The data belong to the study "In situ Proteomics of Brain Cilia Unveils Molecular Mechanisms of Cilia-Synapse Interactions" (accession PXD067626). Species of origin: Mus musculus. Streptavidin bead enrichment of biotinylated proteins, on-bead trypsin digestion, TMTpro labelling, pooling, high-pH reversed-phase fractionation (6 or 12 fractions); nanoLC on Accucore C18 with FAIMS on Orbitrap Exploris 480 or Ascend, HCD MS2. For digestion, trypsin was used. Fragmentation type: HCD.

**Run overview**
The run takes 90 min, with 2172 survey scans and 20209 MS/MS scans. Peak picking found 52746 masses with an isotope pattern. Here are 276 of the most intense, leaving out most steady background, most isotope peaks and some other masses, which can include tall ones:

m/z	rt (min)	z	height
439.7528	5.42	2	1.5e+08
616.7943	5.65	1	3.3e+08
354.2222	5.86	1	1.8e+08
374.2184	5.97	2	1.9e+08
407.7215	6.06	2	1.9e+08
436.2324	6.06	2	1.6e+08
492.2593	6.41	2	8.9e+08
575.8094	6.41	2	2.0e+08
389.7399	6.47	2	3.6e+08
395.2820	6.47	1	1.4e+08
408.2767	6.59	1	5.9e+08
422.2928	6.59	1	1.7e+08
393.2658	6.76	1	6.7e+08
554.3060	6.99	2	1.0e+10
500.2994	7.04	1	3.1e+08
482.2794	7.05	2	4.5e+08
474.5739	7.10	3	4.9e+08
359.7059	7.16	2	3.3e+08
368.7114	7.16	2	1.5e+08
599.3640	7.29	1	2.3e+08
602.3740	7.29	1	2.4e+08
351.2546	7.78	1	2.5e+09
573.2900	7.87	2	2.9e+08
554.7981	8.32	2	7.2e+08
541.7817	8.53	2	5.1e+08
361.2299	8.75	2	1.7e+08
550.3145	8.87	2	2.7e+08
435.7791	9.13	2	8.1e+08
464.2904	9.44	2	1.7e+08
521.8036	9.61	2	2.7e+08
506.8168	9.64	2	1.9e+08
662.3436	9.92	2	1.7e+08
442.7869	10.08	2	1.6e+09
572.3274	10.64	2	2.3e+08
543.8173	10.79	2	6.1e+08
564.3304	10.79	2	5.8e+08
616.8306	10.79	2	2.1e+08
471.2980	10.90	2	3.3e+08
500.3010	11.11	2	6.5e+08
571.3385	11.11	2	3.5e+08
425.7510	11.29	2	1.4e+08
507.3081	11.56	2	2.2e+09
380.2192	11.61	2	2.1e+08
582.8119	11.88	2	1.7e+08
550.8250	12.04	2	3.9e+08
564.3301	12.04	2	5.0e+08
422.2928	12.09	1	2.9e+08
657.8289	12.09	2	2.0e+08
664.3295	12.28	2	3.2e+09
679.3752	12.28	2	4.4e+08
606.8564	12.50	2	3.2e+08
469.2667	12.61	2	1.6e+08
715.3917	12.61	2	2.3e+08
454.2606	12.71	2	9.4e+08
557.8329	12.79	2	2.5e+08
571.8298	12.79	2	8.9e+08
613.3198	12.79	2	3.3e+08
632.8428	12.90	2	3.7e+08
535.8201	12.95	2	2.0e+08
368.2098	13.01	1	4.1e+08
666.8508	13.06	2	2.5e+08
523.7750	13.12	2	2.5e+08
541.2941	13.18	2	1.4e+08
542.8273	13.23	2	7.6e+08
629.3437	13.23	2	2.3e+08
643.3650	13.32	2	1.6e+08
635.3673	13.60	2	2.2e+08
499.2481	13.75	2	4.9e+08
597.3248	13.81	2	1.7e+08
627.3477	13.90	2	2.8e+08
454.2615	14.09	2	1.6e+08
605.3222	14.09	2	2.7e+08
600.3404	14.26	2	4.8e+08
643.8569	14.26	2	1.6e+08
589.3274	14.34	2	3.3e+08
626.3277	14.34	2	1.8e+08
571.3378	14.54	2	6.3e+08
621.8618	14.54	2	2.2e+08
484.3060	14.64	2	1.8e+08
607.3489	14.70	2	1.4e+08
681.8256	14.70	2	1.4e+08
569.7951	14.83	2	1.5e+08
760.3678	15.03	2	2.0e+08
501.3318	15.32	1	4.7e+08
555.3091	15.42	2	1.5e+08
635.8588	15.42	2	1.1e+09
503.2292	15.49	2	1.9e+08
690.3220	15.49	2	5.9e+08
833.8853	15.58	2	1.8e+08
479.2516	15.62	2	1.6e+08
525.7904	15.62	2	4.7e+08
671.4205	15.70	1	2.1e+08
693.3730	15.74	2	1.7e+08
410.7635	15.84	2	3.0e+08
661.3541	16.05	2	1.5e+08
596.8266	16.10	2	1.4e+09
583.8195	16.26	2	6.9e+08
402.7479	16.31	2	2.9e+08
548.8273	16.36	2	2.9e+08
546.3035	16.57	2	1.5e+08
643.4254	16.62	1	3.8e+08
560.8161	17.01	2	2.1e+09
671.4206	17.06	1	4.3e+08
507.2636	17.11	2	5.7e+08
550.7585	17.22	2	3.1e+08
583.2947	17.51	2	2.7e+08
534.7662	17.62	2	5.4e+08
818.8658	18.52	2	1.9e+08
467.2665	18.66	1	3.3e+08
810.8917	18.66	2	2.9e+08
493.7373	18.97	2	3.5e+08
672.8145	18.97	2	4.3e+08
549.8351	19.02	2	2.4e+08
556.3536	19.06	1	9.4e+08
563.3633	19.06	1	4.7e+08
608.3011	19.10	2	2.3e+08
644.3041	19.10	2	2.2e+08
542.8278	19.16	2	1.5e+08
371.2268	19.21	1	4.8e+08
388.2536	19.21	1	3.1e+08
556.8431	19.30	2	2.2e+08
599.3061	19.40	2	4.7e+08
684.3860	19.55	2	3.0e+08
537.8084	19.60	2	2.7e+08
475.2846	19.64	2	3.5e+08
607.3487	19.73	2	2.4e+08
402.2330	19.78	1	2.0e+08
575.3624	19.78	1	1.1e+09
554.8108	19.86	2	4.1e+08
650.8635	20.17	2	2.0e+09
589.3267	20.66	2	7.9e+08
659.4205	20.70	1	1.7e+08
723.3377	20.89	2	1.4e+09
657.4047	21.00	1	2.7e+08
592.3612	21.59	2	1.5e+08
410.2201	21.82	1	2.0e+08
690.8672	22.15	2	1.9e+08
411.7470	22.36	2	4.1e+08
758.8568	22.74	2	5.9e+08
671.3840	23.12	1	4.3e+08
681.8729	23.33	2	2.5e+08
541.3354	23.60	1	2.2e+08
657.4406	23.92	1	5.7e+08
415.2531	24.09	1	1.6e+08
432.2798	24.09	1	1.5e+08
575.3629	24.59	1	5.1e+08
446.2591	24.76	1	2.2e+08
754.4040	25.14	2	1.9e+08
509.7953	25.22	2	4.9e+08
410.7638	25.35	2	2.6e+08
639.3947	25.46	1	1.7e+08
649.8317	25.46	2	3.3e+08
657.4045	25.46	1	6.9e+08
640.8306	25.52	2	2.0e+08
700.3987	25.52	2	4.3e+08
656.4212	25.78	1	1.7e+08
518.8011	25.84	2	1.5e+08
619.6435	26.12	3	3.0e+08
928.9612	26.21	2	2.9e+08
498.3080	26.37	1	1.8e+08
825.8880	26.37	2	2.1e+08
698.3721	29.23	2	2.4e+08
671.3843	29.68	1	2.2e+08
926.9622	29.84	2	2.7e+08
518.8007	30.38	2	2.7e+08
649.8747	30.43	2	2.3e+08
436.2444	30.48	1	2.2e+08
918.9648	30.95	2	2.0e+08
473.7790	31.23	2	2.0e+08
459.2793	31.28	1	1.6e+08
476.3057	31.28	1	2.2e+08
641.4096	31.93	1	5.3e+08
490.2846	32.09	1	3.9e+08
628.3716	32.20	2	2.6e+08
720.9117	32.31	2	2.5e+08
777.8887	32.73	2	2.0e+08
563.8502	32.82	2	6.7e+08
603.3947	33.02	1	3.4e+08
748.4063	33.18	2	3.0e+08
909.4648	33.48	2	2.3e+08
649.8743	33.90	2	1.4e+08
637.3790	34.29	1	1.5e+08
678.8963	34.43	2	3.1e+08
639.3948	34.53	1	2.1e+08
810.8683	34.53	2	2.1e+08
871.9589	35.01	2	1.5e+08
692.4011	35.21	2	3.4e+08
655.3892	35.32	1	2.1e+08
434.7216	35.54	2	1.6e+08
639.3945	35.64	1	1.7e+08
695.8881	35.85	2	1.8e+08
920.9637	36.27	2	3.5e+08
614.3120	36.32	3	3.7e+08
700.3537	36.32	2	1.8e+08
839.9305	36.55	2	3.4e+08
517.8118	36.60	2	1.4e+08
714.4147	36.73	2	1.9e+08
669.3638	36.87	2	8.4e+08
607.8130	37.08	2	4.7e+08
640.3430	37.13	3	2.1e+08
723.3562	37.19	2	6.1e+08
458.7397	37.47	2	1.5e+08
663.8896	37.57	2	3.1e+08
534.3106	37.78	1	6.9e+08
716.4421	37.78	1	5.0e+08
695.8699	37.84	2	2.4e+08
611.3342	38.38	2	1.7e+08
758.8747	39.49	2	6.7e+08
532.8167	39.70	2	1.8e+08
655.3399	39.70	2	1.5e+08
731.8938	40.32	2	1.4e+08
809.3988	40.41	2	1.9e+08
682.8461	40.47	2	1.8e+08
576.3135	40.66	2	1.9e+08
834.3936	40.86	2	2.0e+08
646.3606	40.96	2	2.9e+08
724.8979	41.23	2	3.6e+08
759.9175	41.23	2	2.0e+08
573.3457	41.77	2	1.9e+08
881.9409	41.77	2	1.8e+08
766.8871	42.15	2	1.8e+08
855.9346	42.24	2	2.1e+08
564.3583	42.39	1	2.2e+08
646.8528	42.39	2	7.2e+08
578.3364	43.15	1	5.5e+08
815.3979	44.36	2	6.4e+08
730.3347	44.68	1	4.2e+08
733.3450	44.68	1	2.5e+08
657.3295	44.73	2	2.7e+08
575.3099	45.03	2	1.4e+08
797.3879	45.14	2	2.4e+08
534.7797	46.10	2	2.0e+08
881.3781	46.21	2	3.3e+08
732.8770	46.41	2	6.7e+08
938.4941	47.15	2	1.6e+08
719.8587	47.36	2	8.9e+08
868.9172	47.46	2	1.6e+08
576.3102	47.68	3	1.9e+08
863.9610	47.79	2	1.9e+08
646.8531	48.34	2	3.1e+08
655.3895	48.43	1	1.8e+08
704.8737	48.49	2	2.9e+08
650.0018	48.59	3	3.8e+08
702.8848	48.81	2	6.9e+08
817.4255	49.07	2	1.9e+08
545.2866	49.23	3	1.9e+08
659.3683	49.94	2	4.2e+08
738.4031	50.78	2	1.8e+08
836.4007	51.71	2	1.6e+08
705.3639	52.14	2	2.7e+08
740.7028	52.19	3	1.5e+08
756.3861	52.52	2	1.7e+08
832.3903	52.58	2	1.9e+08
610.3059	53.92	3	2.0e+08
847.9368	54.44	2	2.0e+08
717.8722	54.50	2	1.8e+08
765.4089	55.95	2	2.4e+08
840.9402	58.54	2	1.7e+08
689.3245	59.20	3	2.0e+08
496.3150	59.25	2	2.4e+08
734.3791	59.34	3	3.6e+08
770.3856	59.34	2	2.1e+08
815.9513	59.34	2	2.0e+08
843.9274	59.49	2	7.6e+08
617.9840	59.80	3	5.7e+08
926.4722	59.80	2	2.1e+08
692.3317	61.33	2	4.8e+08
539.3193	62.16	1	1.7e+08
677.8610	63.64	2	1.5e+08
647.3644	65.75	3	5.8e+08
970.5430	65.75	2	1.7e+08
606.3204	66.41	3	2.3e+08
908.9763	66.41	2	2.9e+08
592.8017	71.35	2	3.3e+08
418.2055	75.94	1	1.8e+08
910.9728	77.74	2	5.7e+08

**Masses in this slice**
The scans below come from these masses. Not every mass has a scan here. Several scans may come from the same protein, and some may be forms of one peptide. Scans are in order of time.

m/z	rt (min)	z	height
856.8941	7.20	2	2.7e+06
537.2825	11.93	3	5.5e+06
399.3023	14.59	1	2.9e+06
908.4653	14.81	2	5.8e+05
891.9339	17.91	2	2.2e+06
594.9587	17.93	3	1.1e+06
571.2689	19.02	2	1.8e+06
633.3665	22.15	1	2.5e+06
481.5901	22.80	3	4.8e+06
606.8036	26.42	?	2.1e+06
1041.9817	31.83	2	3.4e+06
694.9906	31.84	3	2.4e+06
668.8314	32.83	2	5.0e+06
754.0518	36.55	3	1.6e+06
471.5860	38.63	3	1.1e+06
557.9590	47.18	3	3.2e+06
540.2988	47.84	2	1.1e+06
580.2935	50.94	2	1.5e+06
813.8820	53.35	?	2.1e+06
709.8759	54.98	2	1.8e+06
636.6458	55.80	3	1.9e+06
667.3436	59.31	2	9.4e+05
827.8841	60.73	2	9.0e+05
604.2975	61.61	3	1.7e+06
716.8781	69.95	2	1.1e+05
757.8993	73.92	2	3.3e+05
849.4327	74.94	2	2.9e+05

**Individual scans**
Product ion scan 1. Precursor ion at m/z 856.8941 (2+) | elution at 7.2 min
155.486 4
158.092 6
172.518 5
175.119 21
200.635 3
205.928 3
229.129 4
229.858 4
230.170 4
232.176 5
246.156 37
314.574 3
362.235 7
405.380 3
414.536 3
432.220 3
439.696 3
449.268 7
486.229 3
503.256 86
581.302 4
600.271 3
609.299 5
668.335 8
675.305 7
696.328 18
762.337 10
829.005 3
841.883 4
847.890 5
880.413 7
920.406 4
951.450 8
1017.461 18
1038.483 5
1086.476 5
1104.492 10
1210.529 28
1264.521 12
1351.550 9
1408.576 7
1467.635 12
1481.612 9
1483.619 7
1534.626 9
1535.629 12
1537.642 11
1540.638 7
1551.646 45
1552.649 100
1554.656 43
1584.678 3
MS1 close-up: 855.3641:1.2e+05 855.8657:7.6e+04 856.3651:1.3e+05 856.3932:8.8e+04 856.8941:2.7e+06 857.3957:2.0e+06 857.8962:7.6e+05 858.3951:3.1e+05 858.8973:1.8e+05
Top hit: (+304.21)-GSC(+57.02)SPSASGDAGEAR - confident
Source protein: Methionine--tRNA ligase, mitochondrial (Mars2, Q499X9)
Ions assigned: y1-17 158.09, y1 175.12, y2-17 229.13, y2 246.16, b1 362.24, y4 432.22, b2 449.27, y5-17 486.23, y5 503.26, a3 581.30, y6-18 600.27, b3 609.30, a4 668.34, y7 675.31, b4 696.33, y8 762.34, parent-18^2+ 847.89, b6 880.41, y10 920.41, b7 951.45, y11 1017.46, b8 1038.48, y12-18 1086.48, y12 1104.49, b10 1210.53, y13 1264.52, y14 1351.55, b13 1467.64

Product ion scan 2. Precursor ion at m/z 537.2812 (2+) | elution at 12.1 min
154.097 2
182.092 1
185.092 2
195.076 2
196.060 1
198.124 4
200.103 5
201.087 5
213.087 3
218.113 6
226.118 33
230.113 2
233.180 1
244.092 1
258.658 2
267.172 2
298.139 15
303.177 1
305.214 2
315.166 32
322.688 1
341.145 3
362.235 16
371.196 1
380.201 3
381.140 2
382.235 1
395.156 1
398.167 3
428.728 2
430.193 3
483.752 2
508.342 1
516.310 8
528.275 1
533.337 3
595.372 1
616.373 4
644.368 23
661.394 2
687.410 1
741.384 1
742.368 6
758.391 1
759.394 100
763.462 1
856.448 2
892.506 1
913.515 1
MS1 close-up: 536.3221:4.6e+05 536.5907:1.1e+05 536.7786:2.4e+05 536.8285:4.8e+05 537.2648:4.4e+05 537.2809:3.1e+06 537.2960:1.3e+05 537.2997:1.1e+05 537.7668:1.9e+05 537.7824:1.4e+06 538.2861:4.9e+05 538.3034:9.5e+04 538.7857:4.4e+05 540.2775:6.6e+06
Top hit: (+304.21)-GPGQDPQA - confident
Source protein: Valine--tRNA ligase (Vars1, Q9Z1Q9)
Ions assigned: internal DP-28 185.09, internal PQ-28 198.12, y2-18 200.10, y2-17 201.09, internal DP 213.09, y2 218.11, internal PQ 226.12, internal QD 244.09, y3-17 298.14, intact tag 305.21, y3 315.17, internal QDP 341.15, b1 362.24, internal PGQD 398.17, y4 430.19, b3 516.31, parent-18^2+ 528.28, a4 616.37, b4 644.37, b5-18 741.38, b5-17 742.37, b5 759.39, b6 856.45

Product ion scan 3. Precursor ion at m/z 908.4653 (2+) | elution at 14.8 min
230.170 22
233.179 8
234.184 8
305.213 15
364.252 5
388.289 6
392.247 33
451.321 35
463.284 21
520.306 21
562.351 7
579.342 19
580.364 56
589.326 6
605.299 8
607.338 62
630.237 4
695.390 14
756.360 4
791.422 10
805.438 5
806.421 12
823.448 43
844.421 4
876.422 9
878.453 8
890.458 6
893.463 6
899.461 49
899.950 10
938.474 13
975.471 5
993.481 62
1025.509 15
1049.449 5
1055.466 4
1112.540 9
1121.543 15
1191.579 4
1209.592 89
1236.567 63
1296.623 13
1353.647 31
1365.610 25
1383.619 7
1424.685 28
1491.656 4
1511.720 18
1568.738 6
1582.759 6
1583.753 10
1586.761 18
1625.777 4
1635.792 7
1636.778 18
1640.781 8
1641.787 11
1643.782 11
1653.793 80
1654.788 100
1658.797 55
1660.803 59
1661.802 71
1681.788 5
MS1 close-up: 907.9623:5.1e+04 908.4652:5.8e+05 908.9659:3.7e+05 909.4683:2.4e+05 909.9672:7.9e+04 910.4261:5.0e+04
Top hit: (+304.21)-SAGSPSSDQDEK(+304.21) - confident
Source protein: Protein PRRC2C (Prrc2c, Q3TLH4)
Ions assigned: intact tag 305.21, a1 364.25, b1 392.25, y1 451.32, b2 463.28, b3 520.31, y2-18 562.35, a4 579.34, y2 580.36, b4-18 589.33, y8^2+ 605.30, b4 607.34, internal PSSDQD 630.24, y3 695.39, b6 791.42, y4-18 805.44, y4-17 806.42, y4 823.45, b7 878.45, parent-18^2+ 899.46, parent-17^2+ 899.95, y5 938.47, b8-18 975.47, b8 993.48, y6 1025.51, y7 1112.54, b9 1121.54, y8-18 1191.58, y8 1209.59, b10 1236.57, y9 1296.62, y10 1353.65, b11 1365.61, y11 1424.69

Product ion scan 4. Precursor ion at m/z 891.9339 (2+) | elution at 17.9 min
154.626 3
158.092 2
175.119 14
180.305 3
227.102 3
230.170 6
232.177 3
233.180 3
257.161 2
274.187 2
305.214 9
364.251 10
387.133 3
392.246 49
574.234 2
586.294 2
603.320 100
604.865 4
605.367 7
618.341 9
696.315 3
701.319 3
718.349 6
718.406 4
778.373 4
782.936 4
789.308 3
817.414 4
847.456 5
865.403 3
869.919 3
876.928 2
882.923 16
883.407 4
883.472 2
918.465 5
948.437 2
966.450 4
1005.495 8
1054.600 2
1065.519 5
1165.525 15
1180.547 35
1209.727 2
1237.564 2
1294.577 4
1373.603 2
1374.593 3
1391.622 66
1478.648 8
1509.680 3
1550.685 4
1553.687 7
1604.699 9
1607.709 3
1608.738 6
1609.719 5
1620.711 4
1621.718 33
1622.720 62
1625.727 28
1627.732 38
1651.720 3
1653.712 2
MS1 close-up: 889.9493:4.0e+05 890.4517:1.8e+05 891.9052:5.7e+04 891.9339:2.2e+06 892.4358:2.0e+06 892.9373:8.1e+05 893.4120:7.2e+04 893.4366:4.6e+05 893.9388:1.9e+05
Top hit: (+304.21)-SPEC(+57.02)STVDGGSQVR - confident
Source protein: Protein phosphatase 1 regulatory subunit 12C (Ppp1r12c, Q3UMT1)
Ions assigned: y1-17 158.09, y1 175.12, internal PE 227.10, y2-17 257.16, y2 274.19, intact tag 305.21, a1 364.25, internal PEC(+57.02) 387.13, b1 392.25, y6-17 586.29, y6 603.32, b3 618.34, y13^2+ 696.32, y7-17 701.32, y7 718.35, b4 778.37, y8 817.41, b5 865.40, parent-18^2+ 882.92, y9 918.47, b6-18 948.44, b6 966.45, y10 1005.50, b7 1065.52, y11 1165.53, b8 1180.55, b9 1237.56, y13-18 1373.60, y13-17 1374.59, y13 1391.62, b12 1509.68, b13 1608.74

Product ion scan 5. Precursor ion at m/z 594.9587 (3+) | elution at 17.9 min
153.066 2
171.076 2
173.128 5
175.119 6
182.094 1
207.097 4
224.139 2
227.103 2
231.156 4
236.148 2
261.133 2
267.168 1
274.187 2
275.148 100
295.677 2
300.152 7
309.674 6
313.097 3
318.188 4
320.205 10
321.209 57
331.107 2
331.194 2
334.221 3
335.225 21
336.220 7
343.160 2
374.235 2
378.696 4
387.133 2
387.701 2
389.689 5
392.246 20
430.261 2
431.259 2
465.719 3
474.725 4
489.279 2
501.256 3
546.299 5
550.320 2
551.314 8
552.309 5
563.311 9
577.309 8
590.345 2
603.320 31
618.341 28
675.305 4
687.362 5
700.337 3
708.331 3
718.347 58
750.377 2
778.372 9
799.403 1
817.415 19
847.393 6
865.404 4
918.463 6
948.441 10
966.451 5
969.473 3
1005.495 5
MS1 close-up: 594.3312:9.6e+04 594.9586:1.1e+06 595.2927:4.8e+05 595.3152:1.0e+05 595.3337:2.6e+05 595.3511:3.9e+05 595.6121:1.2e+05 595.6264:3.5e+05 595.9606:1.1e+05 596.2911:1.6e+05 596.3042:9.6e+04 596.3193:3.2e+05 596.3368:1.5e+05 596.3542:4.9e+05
The same neutral mass as scan 4, at another charge and at about the same time. The peaks in common include that scan's b6, y1, y2, y6, y7, y8, y9 and y10.
Top hit: (+304.21)-SPEC(+57.02)STVDGGSQVR - confident
Source protein: Protein phosphatase 1 regulatory subunit 12C (Ppp1r12c, Q3UMT1)
Ions assigned: y1 175.12, internal PE 227.10, y2 274.19, internal PEC(+57.02) 387.13, b1 392.25, y4 489.28, y5 546.30, a3 590.35, y6 603.32, b3 618.34, y7-18 700.34, y7 718.35, a4 750.38, b4 778.37, y8-18 799.40, y8 817.42, b5-18 847.39, b5 865.40, y9 918.46, b6-18 948.44, b6 966.45, y10 1005.50

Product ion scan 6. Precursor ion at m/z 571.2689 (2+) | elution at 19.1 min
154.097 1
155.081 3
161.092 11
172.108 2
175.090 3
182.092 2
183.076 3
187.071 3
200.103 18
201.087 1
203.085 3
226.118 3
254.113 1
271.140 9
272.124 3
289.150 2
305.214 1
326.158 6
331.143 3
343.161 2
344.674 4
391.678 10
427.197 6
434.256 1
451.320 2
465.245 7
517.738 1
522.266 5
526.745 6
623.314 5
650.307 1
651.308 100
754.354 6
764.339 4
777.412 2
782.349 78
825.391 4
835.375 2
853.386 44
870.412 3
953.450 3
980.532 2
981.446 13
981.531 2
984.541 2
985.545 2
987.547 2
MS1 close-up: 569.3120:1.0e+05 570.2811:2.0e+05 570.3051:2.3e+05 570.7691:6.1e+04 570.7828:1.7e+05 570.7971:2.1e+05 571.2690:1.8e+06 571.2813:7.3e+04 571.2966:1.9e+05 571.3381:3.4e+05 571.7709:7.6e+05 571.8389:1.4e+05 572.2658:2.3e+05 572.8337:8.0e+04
Top hit: (+304.21)-C(+57.02)GEMAQAA - confident
Source protein: Valine--tRNA ligase (Vars1, Q9Z1Q9)
Ions assigned: y2 161.09, internal AQ-28 172.11, internal MA-28 175.09, internal GE 187.07, internal AQ 200.10, internal MA 203.09, y3-18 271.14, y3-17 272.12, y3 289.15, intact tag 305.21, internal MAQ 331.14, y4-17 343.16, b1 465.25, b2 522.27, a3 623.31, b3 651.31, a4 754.35, b4-18 764.34, b4 782.35, a5 825.39, b5-18 835.38, b5 853.39, a6 953.45, b6 981.45

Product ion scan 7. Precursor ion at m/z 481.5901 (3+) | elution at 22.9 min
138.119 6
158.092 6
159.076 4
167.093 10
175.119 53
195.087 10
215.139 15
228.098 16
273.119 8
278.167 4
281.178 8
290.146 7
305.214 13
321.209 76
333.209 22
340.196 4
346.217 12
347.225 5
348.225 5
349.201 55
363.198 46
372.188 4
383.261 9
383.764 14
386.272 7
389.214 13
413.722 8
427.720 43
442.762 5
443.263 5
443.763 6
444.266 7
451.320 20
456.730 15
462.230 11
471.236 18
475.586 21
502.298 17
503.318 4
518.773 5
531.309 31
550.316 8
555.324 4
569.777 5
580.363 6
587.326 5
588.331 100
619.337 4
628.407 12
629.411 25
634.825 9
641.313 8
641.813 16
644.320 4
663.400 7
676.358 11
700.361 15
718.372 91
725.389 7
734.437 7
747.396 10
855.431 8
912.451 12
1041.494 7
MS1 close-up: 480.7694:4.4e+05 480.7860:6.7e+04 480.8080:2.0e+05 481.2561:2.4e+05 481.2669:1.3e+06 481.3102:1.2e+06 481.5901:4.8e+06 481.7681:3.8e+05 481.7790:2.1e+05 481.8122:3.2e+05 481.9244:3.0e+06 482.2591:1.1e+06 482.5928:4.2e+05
Top hit: (+304.21)-PEGHESLVDR - confident
Source protein: Valine--tRNA ligase (Vars1, Q9Z1Q9)
Ions assigned: y1-17 158.09, internal GH-28 167.09, y1 175.12, internal GH 195.09, y2-17 273.12, y2 290.15, intact tag 305.21, b4^2+ 363.20, y3-17 372.19, y3 389.21, b5^2+ 427.72, y8^2+ 456.73, b6-18^2+ 462.23, b6^2+ 471.24, parent-18^3+ 475.59, y4 502.30, a2 503.32, b7-18^2+ 518.77, b2 531.31, b3 588.33, b9^2+ 634.83, y6-18 700.36, y6 718.37, b4 725.39, y7 855.43, y8 912.45, y9 1041.49

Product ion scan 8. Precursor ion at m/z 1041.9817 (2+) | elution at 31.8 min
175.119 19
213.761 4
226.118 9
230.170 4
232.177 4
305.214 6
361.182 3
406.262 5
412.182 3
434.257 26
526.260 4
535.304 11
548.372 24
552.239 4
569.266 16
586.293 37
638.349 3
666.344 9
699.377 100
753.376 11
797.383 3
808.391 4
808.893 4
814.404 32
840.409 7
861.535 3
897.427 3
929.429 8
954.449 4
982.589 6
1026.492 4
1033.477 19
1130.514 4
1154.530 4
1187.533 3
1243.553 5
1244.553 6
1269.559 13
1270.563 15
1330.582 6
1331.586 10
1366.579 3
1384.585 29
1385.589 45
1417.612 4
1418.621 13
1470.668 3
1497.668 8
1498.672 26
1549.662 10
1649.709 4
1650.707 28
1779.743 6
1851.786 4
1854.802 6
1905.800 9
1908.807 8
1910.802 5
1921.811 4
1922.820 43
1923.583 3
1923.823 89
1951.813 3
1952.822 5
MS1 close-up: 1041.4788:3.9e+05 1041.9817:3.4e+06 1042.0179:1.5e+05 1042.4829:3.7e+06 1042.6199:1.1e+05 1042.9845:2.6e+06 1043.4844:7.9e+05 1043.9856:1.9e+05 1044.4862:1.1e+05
Top hit: (+304.21)-ETMSSGGAEDDIPQGER - confident
Source protein: Protein SCAI (Scai, Q8C8N2)
Ions assigned: y1 175.12, internal PQ 226.12, intact tag 305.21, y3 361.18, a1 406.26, internal PQGE 412.18, b1 434.26, b2 535.30, y5-17 569.27, y5 586.29, a3 638.35, b3 666.34, y6 699.38, b4 753.38, y7-17 797.38, y7 814.40, b5 840.41, b6 897.43, y8 929.43, b7 954.45, parent-17^2+ 1033.48, b9 1154.53, y12 1243.55, y12 iso1 1244.55, b10 1269.56, b10 iso1 1270.56, y13 1330.58, b11-18 1366.58, b11 1384.59, b11 iso1 1385.59, y14 1417.61, b12 1497.67, y16 1649.71

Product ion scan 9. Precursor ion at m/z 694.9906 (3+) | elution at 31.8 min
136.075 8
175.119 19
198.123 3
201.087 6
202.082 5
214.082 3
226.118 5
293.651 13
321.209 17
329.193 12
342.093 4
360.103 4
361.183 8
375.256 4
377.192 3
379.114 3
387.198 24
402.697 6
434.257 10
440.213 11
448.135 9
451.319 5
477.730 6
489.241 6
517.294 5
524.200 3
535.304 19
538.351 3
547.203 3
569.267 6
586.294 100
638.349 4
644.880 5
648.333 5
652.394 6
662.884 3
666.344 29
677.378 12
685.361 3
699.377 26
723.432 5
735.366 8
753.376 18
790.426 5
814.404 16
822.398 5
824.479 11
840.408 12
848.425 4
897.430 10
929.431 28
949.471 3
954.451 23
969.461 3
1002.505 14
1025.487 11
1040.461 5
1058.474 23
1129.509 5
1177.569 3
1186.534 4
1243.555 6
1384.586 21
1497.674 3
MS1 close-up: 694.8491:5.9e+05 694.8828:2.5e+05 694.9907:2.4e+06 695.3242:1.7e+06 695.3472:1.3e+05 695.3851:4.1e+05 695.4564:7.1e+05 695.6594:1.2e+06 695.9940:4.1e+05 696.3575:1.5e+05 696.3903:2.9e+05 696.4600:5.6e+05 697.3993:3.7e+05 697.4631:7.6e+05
The same neutral mass as scan 8, in a different charge state and at about the same time. Shared peaks include scan 8's b12, y1, y3, y5, y6, y7, y8 and y12.
Top hit: (+304.21)-ETMSSGGAEDDIPQGER - confident
Source protein: Protein SCAI (Scai, Q8C8N2)
Ions assigned: y1 175.12, internal PQ-28 198.12, internal AE 201.09, internal SGG 202.08, internal PQ 226.12, y5^2+ 293.65, internal EDD-18 342.09, internal EDD 360.10, y3 361.18, b1 434.26, y4 489.24, b2-18 517.29, b2 535.30, y5-17 569.27, y5 586.29, a3 638.35, b3-18 648.33, b3 666.34, y6 699.38, b4-18 735.37, b4 753.38, y7 814.40, b5-18 822.40, b5 840.41, b6 897.43, y8 929.43, b7 954.45, b8 1025.49, y9-18 1040.46, y9 1058.47, y10 1129.51, y11 1186.53, y12 1243.56, b11 1384.59, b12 1497.67
Apparently also in the isolation window: (+304.21)-DGAELPDPDR, charge 2, m/z 694.85; its peaks: y3 387.20, b5 790.43, y9 969.46, b7 1002.51

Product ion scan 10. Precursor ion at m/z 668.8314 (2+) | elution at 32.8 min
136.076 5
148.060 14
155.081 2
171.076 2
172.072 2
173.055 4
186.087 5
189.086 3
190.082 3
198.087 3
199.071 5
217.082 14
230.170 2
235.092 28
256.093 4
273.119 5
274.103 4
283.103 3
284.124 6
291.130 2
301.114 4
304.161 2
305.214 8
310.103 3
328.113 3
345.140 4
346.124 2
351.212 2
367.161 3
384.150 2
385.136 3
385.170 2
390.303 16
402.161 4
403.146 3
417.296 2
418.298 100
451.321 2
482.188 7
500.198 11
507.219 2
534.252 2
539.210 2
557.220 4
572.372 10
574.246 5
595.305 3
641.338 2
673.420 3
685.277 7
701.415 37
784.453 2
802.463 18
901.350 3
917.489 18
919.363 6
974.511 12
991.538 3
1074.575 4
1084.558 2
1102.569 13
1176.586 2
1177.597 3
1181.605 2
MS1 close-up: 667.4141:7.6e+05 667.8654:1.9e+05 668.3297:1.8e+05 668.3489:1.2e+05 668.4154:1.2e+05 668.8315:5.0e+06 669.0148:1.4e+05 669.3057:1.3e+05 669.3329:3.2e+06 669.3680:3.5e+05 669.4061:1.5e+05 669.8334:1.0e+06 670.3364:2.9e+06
Top hit: (+304.21)-LPGETDGQSE - confident
Source protein: Lysophospholipase-like protein 1 (Lyplal1, Q3UFF7)
Ions assigned: y1 148.06, internal PG 155.08, internal DG 173.06, internal GQ 186.09, y2-18 217.08, y2 235.09, internal TDG-18 256.09, internal GQS 273.12, internal TDG 274.10, internal PGE 284.12, internal DGQ 301.11, intact tag 305.21, y3-18 345.14, y3-17 346.12, internal PGET 385.17, a1 390.30, y4-18 402.16, y4-17 403.15, b1 418.30, internal PGETD 500.20, internal PGETDG 557.22, b3 572.37, a4 673.42, b4 701.42, b5-18 784.45, b5 802.46, y9-18 901.35, b6 917.49, y9 919.36, b7 974.51, a8 1074.58, b8-18 1084.56, b8 1102.57

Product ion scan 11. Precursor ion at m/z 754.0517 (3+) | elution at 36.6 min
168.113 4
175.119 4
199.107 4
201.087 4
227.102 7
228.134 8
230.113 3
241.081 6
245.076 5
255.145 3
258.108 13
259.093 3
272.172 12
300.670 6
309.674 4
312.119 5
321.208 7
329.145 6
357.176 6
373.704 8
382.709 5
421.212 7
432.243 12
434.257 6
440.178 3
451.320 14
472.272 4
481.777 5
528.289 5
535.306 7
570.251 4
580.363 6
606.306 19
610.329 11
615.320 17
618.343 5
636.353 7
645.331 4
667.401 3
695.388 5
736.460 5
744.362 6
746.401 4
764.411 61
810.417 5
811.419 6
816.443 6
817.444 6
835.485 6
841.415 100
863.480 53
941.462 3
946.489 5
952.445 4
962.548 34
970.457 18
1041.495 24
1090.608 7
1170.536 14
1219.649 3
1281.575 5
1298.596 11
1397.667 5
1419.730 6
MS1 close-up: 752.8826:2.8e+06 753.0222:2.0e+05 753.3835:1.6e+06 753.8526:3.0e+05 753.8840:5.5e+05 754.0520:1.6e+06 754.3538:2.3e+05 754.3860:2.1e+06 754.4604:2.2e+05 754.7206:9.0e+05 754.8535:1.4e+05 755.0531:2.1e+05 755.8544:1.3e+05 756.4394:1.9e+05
Top hit: (+304.21)-ETTQVVQEAEPESGAQPR - confident
Source protein: Protein PRRC2C (Prrc2c, Q3TLH4)
Ions assigned: y1 175.12, internal EP-28 199.11, internal EA 201.09, internal EP 227.10, internal QV 228.13, internal TQ 230.11, y2-17 255.15, internal QE 258.11, y2 272.17, internal QEA 329.15, internal VQE 357.18, y8^2+ 421.21, b1 434.26, y5 528.29, b2 535.31, internal PESGAQ 570.25, y6 615.32, b3-18 618.34, b3 636.35, y7 744.36, b4-18 746.40, b4 764.41, a5 835.49, y8 841.42, b5 863.48, y9-18 952.45, b6 962.55, y9 970.46, y10 1041.50, b7 1090.61, y11 1170.54, b8 1219.65, y12-17 1281.58, y12 1298.60, y13 1397.67, b10 1419.73

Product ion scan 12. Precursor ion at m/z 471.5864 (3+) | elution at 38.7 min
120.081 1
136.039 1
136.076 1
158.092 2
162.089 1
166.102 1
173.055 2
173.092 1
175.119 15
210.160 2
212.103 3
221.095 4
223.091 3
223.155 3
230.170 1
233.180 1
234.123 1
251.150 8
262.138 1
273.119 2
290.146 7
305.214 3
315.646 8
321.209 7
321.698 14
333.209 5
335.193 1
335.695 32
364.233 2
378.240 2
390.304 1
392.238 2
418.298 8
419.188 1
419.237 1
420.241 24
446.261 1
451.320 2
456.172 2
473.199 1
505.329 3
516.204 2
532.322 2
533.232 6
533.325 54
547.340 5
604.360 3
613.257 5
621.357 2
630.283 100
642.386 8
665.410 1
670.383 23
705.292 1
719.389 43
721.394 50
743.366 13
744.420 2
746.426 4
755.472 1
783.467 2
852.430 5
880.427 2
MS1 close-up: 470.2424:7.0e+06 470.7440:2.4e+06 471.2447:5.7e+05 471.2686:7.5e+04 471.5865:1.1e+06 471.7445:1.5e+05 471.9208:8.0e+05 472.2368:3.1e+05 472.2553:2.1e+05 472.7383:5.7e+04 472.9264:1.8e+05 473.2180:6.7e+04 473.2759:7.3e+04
Top hit: (+304.21)-DLHIPNEDR - confident
Source protein: ubiquitinyl hydrolase 1 (Usp35, M0QWN7)
Ions assigned: y1-17 158.09, y1 175.12, internal PN 212.10, internal LH-28 223.16, internal LH 251.15, y2-17 273.12, y2 290.15, intact tag 305.21, y5^2+ 315.65, b3^2+ 335.70, internal LHI 364.23, b4^2+ 392.24, y3 419.19, b1 420.24, internal PNED 456.17, a2 505.33, y4-17 516.20, y4 533.23, b2 533.33, y5-17 613.26, y5 630.28, a3 642.39, b3 670.38, y6 743.37, a4 755.47, b4 783.47, y7 880.43

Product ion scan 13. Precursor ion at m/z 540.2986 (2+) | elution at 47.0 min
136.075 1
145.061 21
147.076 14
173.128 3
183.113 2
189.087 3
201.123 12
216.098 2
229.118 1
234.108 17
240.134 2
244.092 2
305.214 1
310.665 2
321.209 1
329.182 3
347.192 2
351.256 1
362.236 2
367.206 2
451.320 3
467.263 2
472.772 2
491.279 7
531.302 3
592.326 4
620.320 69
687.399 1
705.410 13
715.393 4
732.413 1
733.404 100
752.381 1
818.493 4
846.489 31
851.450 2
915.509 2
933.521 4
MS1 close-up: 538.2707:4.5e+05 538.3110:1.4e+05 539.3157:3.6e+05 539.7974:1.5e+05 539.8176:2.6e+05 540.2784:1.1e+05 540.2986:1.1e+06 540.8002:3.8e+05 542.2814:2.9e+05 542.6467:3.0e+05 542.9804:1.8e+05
Top hit: (+304.21)-GEEILSGA - confident
Source protein: Aspartate--tRNA ligase, cytoplasmic (Dars1, Q922B2)
Ions assigned: internal SG 145.06, y2 147.08, internal LS-28 173.13, internal LS-18 183.11, internal LS 201.12, y3-18 216.10, y3 234.11, intact tag 305.21, y4-18 329.18, y4 347.19, b1 362.24, b2 491.28, a3 592.33, b3 620.32, a4 705.41, b4-18 715.39, b4 733.40, a5 818.49, b5 846.49, b6-18 915.51, b6 933.52

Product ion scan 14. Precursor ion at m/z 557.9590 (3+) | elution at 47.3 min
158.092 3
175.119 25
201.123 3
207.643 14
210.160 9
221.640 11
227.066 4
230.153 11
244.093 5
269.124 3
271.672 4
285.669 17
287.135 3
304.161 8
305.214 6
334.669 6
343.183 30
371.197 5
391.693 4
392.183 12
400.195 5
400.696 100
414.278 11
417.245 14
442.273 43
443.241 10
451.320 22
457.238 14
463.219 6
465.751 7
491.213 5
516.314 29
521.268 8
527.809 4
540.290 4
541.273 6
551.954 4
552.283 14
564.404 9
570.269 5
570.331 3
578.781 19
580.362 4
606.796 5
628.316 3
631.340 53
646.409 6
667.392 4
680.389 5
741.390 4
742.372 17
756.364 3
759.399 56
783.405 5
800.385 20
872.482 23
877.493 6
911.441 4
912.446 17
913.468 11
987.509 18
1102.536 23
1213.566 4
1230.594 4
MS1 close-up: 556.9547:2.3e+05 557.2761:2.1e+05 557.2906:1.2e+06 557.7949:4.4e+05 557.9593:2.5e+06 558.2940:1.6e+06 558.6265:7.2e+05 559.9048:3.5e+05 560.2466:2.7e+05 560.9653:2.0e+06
Top hit: (+304.21)-HQDDLQDVIER - confident
Source protein: Deoxyribonuclease TATDN1 (Tatdn1, Q6P8M1)
Ions assigned: y1-17 158.09, y1 175.12, b1^2+ 221.64, internal QD 244.09, b2^2+ 285.67, y2-17 287.14, y2 304.16, intact tag 305.21, b3-17^2+ 334.67, b3^2+ 343.18, y6-18^2+ 371.20, b4-18^2+ 391.69, b4-17^2+ 392.18, b4^2+ 400.70, a1 414.28, y3 417.25, b1 442.27, b5^2+ 457.24, y4 516.31, b6^2+ 521.27, parent-18^3+ 551.95, parent-17^3+ 552.28, b7-17^2+ 570.27, b2 570.33, b7^2+ 578.78, y10-18^2+ 606.80, b8^2+ 628.32, y5 631.34, y6-18 741.39, y6-17 742.37, y6 759.40, b4 800.39, y7 872.48, b5 913.47, y8 987.51, y9 1102.54, y10-17 1213.57, y10 1230.59

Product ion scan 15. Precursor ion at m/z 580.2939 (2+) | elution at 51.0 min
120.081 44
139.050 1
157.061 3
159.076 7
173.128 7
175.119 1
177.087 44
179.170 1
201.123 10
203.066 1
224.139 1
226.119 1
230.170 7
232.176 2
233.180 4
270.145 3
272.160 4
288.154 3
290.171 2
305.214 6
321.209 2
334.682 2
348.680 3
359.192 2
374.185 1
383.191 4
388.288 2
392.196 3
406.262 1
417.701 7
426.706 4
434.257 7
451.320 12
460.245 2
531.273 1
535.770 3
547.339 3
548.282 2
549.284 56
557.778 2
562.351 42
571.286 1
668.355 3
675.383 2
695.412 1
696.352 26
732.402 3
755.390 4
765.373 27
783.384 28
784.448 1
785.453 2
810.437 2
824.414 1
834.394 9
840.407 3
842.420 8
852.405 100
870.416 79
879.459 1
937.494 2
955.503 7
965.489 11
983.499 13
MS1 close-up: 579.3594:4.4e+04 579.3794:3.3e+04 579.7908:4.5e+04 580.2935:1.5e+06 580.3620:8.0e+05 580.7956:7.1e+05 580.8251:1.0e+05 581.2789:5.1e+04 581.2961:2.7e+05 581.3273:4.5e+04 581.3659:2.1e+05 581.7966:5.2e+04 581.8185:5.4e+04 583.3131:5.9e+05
Top hit: (+304.21)-EDFSSLSA - confident
Source protein: Rabankyrin-5 (Ankfy1, Q810B6)
Ions assigned: imm(F) 120.08, y2-18 159.08, internal SL-28 173.13, y2 177.09, internal SL 201.12, internal SSL-18 270.15, y3-18 272.16, internal SSL 288.15, y3 290.17, intact tag 305.21, y4-18 359.19, a1 406.26, b1 434.26, b2-18 531.27, b2 549.28, parent-18^2+ 571.29, a3 668.36, b3 696.35, a4 755.39, b4-18 765.37, b4 783.38, a5 842.42, b5-18 852.41, b5 870.42, a6 955.50, b6-18 965.49, b6 983.50

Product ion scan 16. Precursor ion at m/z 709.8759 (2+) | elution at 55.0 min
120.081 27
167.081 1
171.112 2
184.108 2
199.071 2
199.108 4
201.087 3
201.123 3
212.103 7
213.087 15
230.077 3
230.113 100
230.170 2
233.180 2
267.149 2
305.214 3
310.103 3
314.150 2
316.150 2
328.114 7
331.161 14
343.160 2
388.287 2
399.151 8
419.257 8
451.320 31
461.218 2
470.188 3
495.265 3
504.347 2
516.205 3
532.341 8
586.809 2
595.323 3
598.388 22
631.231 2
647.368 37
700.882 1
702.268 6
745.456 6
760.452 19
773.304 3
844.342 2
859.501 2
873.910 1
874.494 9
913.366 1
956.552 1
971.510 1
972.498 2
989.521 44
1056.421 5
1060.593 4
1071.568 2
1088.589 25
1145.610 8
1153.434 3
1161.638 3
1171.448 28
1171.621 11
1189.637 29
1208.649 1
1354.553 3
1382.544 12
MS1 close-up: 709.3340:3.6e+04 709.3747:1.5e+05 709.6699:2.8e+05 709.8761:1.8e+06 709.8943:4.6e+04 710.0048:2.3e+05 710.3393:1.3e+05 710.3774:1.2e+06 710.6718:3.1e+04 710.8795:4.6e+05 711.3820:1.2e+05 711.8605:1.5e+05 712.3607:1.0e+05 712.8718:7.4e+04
Top hit: (+304.21)-NIDINDVTPN - confident
Source protein: 26S proteasome regulatory subunit 8 (Psmc5, P62196)
Ions assigned: internal TP-28 171.11, internal TP 199.11, internal VT 201.12, y2-18 212.10, y2-17 213.09, internal ND 230.08, y2 230.11, intact tag 305.21, internal DVT 316.15, y3 331.16, internal DIN 343.16, b1 419.26, a2 504.35, b2 532.34, b3 647.37, b4 760.45, b5 874.49, b6-18 971.51, b6-17 972.50, b6 989.52, a7 1060.59, b7-17 1071.57, b7 1088.59, a8 1161.64, b8-18 1171.62, b8 1189.64

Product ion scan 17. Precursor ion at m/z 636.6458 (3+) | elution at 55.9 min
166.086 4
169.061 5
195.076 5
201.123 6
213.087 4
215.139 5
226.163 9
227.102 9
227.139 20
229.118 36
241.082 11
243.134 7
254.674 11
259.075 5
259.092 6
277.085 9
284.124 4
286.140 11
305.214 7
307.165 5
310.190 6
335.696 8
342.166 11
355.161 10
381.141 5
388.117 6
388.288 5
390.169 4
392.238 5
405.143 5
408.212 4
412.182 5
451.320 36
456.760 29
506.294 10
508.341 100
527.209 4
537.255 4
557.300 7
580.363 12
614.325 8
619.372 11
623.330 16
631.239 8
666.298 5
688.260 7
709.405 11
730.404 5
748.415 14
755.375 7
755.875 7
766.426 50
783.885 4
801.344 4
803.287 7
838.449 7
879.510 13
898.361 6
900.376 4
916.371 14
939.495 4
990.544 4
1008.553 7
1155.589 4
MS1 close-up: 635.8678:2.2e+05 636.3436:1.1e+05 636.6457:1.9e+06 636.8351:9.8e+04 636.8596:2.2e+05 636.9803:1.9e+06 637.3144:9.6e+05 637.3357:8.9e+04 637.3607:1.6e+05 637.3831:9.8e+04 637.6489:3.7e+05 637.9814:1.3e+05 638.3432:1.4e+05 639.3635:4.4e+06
Top hit: (+42.01)-ALDGPEQM(+15.99)ELEEGK(+304.21) - confident
Source protein: 26S proteasome regulatory subunit 8 (Psmc5, P62196)
Ions assigned: internal LD-28 201.12, internal EL-28 215.14, y1^2+ 226.16, internal PE 227.10, b2 227.14, internal LD 229.12, internal EE-18 241.08, internal EL 243.13, y2^2+ 254.67, internal M(+15.99)E-18 259.08, internal EE 259.09, internal M(+15.99)E 277.09, internal GPE 284.12, internal LDG 286.14, intact tag 305.21, y3-18^2+ 310.19, b3 342.17, internal PEQ 355.16, internal M(+15.99)EL 390.17, internal EQM(+15.99) 405.14, internal GPEQ 412.18, y1 451.32, y2 508.34, y3-18 619.37, internal PEQM(+15.99)E 631.24, y4-18 748.42, y10^2+ 755.38, y10^2+ iso1 755.88, y4 766.43, y11^2+ 783.89, y5 879.51, b8 900.38, y6-18 990.54, y6 1008.55, y7 1155.59

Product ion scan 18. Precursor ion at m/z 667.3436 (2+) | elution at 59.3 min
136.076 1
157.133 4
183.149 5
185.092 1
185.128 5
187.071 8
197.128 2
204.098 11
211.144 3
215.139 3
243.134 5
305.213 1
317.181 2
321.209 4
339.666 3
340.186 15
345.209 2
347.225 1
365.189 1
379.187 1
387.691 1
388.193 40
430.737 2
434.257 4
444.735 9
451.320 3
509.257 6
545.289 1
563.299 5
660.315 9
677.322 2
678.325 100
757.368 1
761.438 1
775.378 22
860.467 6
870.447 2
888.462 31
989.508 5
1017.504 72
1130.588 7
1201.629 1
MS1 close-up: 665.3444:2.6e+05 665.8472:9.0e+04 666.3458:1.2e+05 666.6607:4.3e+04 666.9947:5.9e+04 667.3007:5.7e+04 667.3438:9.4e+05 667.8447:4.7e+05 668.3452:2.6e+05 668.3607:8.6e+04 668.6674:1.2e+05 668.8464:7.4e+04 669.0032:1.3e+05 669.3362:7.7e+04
Top hit: (+304.21)-EEDPLELAN - confident
Source protein: Deoxyribonuclease TATDN1 (Tatdn1, Q6P8M1)
Ions assigned: internal LA-28 157.13, internal PL-28 183.15, internal LA 185.13, y2-17 187.07, y2 204.10, internal PL 211.14, internal LE-28 215.14, internal LE 243.13, intact tag 305.21, y3 317.18, internal PLE 340.19, b1 434.26, b2-18 545.29, b2 563.30, b3-18 660.32, b3 678.33, b4-18 757.37, b4 775.38, a5 860.47, b5-18 870.45, b5 888.46, a6 989.51, b6 1017.50, b7 1130.59, b8 1201.63

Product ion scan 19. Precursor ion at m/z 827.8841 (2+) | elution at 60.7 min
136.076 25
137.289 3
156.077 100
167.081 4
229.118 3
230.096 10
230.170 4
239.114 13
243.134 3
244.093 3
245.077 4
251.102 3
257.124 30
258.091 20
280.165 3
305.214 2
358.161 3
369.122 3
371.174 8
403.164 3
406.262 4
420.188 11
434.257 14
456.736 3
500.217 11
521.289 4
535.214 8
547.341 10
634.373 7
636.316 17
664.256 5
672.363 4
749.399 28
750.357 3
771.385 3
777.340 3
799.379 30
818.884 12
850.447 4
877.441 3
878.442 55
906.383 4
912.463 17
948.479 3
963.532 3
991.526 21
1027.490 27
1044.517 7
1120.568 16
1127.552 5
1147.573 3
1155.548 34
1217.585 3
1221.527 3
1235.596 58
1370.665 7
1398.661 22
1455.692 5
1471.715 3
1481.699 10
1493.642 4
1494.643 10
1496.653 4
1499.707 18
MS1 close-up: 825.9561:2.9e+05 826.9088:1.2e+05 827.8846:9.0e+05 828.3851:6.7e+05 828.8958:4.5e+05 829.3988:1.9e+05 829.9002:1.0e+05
Top hit: (+304.21)-ELSDEIEDYTH - fairly confident
Source protein: Protein SCAI (Scai, Q8C8N2)
Ions assigned: imm(Y) 136.08, y1 156.08, y2-18 239.11, internal EI 243.13, internal DE 245.08, y2 257.12, intact tag 305.21, internal DEI 358.16, a1 406.26, y3 420.19, b1 434.26, y4 535.21, b2 547.34, b3 634.37, y5 664.26, b4 749.40, y6 777.34, parent-18^2+ 818.88, a5 850.45, b5 878.44, y7 906.38, a6 963.53, b6 991.53, b7 1120.57, b8-18 1217.59, y10 1221.53, b8 1235.60, a9 1370.67, b9 1398.66, a10 1471.72, b10-18 1481.70, b10 1499.71

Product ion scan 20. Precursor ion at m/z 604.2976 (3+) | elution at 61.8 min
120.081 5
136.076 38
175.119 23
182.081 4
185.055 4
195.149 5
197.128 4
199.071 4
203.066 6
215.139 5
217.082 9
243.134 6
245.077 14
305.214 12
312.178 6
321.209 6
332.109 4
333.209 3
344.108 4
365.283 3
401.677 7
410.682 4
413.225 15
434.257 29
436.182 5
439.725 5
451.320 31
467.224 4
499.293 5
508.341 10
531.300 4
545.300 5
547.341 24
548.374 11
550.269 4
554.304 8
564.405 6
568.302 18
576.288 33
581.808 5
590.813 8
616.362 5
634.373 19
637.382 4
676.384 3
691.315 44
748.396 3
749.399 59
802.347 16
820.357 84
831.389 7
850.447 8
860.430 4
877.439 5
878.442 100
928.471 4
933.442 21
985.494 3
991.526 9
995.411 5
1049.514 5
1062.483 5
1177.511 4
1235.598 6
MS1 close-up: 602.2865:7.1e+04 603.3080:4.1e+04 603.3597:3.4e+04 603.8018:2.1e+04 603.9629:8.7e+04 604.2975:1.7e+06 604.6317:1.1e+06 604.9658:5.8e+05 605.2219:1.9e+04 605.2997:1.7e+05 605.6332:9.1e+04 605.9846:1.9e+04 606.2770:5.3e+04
Against scan 19, this peptide measures about 156.12 Da heavier. Shared peaks include scan 19's b1, b2, b3, b4, b5, b6 and b8. Shifted by that mass: scan 19's y4 to 691.32 (y5 here), y5 to 820.36 (y6 here), y6 to 933.44 (y7 here), y7 to 1062.48 (y8 here).
Top hit: (+304.21)-ELSDEIEDYTHR - confident
Source protein: Protein SCAI (Scai, Q8C8N2)
Ions assigned: imm(Y) 136.08, y1 175.12, internal SD-18 185.06, internal SD 203.07, internal EI-28 215.14, internal DE-28 217.08, internal EI 243.13, internal DE 245.08, intact tag 305.21, y2 312.18, internal SDE 332.11, y6-18^2+ 401.68, y6^2+ 410.68, y3 413.23, b1 434.26, y7^2+ 467.22, b2 547.34, y4 576.29, b3-18 616.36, b3 634.37, y5 691.32, b4 749.40, y6-18 802.35, y6 820.36, a5 850.45, b5-18 860.43, b5 878.44, y7 933.44, b6 991.53, y8 1062.48, y9 1177.51, b8 1235.60

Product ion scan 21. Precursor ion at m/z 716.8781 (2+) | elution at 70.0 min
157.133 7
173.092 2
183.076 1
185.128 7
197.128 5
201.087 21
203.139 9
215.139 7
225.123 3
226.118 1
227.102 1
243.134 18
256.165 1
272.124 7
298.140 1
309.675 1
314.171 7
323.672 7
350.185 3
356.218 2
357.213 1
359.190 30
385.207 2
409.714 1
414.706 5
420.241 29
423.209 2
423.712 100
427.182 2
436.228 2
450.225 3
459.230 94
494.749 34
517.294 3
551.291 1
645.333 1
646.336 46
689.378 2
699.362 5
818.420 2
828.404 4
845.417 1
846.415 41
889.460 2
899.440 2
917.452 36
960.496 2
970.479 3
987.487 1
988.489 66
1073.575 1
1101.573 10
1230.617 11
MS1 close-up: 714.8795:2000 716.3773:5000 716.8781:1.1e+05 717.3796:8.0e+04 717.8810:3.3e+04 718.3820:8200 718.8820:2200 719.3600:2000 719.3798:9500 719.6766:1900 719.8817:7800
Top hit: (+304.21)-DPEAEAALELA - confident
Source protein: Valine--tRNA ligase (Vars1, Q9Z1Q9)
Ions assigned: internal EA-28 173.09, internal EA-18 183.08, y2-18 185.13, internal EA 201.09, y2 203.14, internal LE-28 215.14, internal LE-18 225.12, internal PE 227.10, internal LE 243.13, internal AAL 256.17, internal AEA 272.12, internal PEA 298.14, y3-18 314.17, internal LEL 356.22, internal EAAL 385.21, b1 420.24, internal PEAE 427.18, b2 517.29, b3 646.34, b4-18 699.36, a5 818.42, b5-18 828.40, b5 846.42, a6 889.46, b6-18 899.44, b6 917.45, a7 960.50, b7-18 970.48, b7 988.49, a8 1073.58, b8 1101.57, b9 1230.62

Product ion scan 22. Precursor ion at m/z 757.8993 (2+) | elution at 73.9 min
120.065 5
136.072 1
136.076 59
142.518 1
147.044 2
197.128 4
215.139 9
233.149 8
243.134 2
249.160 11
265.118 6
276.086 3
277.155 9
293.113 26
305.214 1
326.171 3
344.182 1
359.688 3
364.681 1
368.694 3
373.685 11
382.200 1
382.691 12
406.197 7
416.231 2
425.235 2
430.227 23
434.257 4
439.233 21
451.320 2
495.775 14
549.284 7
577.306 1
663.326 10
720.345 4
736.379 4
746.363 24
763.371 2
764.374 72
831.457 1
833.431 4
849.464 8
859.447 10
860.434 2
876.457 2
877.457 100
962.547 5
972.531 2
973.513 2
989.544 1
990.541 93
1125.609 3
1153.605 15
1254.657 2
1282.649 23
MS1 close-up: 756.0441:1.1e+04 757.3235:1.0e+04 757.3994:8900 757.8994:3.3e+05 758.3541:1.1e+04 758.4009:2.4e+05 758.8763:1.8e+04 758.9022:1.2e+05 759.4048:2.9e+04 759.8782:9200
Top hit: (+304.21)-EDNTLLYEIT - confident
Source protein: WASH complex subunit 5 (Washc5, Q8C2E7)
Ions assigned: y1 120.07, imm(Y) 136.08, y2-18 215.14, y2 233.15, internal EI 243.13, internal LY-28 249.16, internal YE-28 265.12, internal LY 277.16, internal YE 293.11, intact tag 305.21, y3-18 344.18, internal LYE 406.20, b1 434.26, b2 549.28, b3 663.33, a4 736.38, b4-18 746.36, b4 764.37, a5 849.46, b5-18 859.45, b5-17 860.43, b5 877.46, a6 962.55, b6-18 972.53, b6-17 973.51, b6 990.54, a7 1125.61, b7 1153.61, a8 1254.66, b8 1282.65

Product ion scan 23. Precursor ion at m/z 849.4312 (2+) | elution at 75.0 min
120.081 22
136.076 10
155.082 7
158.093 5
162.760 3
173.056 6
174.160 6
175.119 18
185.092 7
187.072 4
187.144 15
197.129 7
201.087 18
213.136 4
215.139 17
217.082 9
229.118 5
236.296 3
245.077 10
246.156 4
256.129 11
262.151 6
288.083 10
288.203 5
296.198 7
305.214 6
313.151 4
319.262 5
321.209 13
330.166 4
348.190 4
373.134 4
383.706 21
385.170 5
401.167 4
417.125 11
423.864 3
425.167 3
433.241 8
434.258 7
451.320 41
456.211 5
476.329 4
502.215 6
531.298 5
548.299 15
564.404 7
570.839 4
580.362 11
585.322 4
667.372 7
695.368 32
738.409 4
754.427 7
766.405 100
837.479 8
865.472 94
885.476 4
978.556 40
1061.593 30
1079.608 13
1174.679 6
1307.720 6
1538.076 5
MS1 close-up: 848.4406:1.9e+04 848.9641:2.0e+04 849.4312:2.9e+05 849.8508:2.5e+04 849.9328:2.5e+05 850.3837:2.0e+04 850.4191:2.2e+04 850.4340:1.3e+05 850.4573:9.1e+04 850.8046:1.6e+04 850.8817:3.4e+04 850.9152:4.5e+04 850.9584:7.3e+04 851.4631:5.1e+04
Top hit: (+304.21)-ENFAVLTIDGDEA - confident
Source protein: Contactin-associated protein-like 2 (Cntnap2, Q9CPW0)
Ions assigned: imm(F) 120.08, internal DG 173.06, internal LT-28 187.14, internal LT-18 197.13, y2-18 201.09, internal LT 215.14, internal DE-28 217.08, internal ID 229.12, internal DE 245.08, internal DGD 288.08, intact tag 305.21, internal TID 330.17, y4-18 373.13, internal IDGD 401.17, internal DGDE 417.13, b1 434.26, b2 548.30, a3 667.37, b3 695.37, a4 738.41, b4 766.41, a5 837.48, b5 865.47, b6 978.56, b7-18 1061.59, b7 1079.61, b8-18 1174.68, b9 1307.72

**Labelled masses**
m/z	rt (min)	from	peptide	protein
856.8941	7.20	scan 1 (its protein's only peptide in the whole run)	(+304.21)-GSC(+57.02)SPSASGDAGEAR	Mars2 (rests on one peptide)
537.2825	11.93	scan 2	(+304.21)-GPGQDPQA	Vars1
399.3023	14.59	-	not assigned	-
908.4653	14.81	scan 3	(+304.21)-SAGSPSSDQDEK(+304.21)	Prrc2c
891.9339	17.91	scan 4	(+304.21)-SPEC(+57.02)STVDGGSQVR	Ppp1r12c
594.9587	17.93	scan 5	(+304.21)-SPEC(+57.02)STVDGGSQVR	Ppp1r12c
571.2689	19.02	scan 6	(+304.21)-C(+57.02)GEMAQAA	Vars1
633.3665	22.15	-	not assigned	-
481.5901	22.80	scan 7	(+304.21)-PEGHESLVDR	Vars1
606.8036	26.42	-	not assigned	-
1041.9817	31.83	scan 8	(+304.21)-ETMSSGGAEDDIPQGER	Scai
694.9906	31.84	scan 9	(+304.21)-ETMSSGGAEDDIPQGER	Scai
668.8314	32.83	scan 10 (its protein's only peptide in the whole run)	(+304.21)-LPGETDGQSE	Lyplal1 (rests on one peptide)
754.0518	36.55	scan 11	(+304.21)-ETTQVVQEAEPESGAQPR	Prrc2c
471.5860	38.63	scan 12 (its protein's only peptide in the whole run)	(+304.21)-DLHIPNEDR	Usp35 (rests on one peptide)
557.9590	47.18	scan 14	(+304.21)-HQDDLQDVIER	Tatdn1
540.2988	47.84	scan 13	(+304.21)-GEEILSGA	Dars1
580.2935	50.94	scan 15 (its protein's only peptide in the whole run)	(+304.21)-EDFSSLSA	Ankfy1 (rests on one peptide)
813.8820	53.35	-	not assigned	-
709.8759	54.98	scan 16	(+304.21)-NIDINDVTPN	Psmc5
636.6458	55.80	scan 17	(+42.01)-ALDGPEQM(+15.99)ELEEGK(+304.21)	Psmc5
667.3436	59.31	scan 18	(+304.21)-EEDPLELAN	Tatdn1
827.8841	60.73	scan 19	(+304.21)-ELSDEIEDYTH	Scai
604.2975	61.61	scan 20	(+304.21)-ELSDEIEDYTHR	Scai
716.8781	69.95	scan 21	(+304.21)-DPEAEAALELA	Vars1
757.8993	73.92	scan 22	(+304.21)-EDNTLLYEIT	Washc5
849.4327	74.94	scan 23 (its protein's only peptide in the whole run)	(+304.21)-ENFAVLTIDGDEA	Cntnap2 (rests on one peptide)

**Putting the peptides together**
- Scans 2, 6, 7 and 21: 4 peptides of Valine--tRNA ligase (Vars1, Q9Z1Q9). These scans cover residues 123-130, 681-688, 975-984 and 1100-1110 of its 1263 residues.
- Scans 3 and 11: 2 peptides of Protein PRRC2C (Prrc2c, Q3TLH4). These scans cover residues 186-197 and 616-633 of its 2846 residues.
- Scans 8, 9, 19 and 20: 3 peptides of Protein SCAI (Scai, Q8C8N2). These scans cover residues 40-56 and 204-215 of its 606 residues.
- Scans 14 and 18: 2 peptides of Deoxyribonuclease TATDN1 (Tatdn1, Q6P8M1). These scans cover residues 28-38 and 275-283 of its 295 residues.
- Scans 16 and 17: 2 peptides of 26S proteasome regulatory subunit 8 (Psmc5, P62196). These scans cover residues 2-15 and 102-111 of its 406 residues.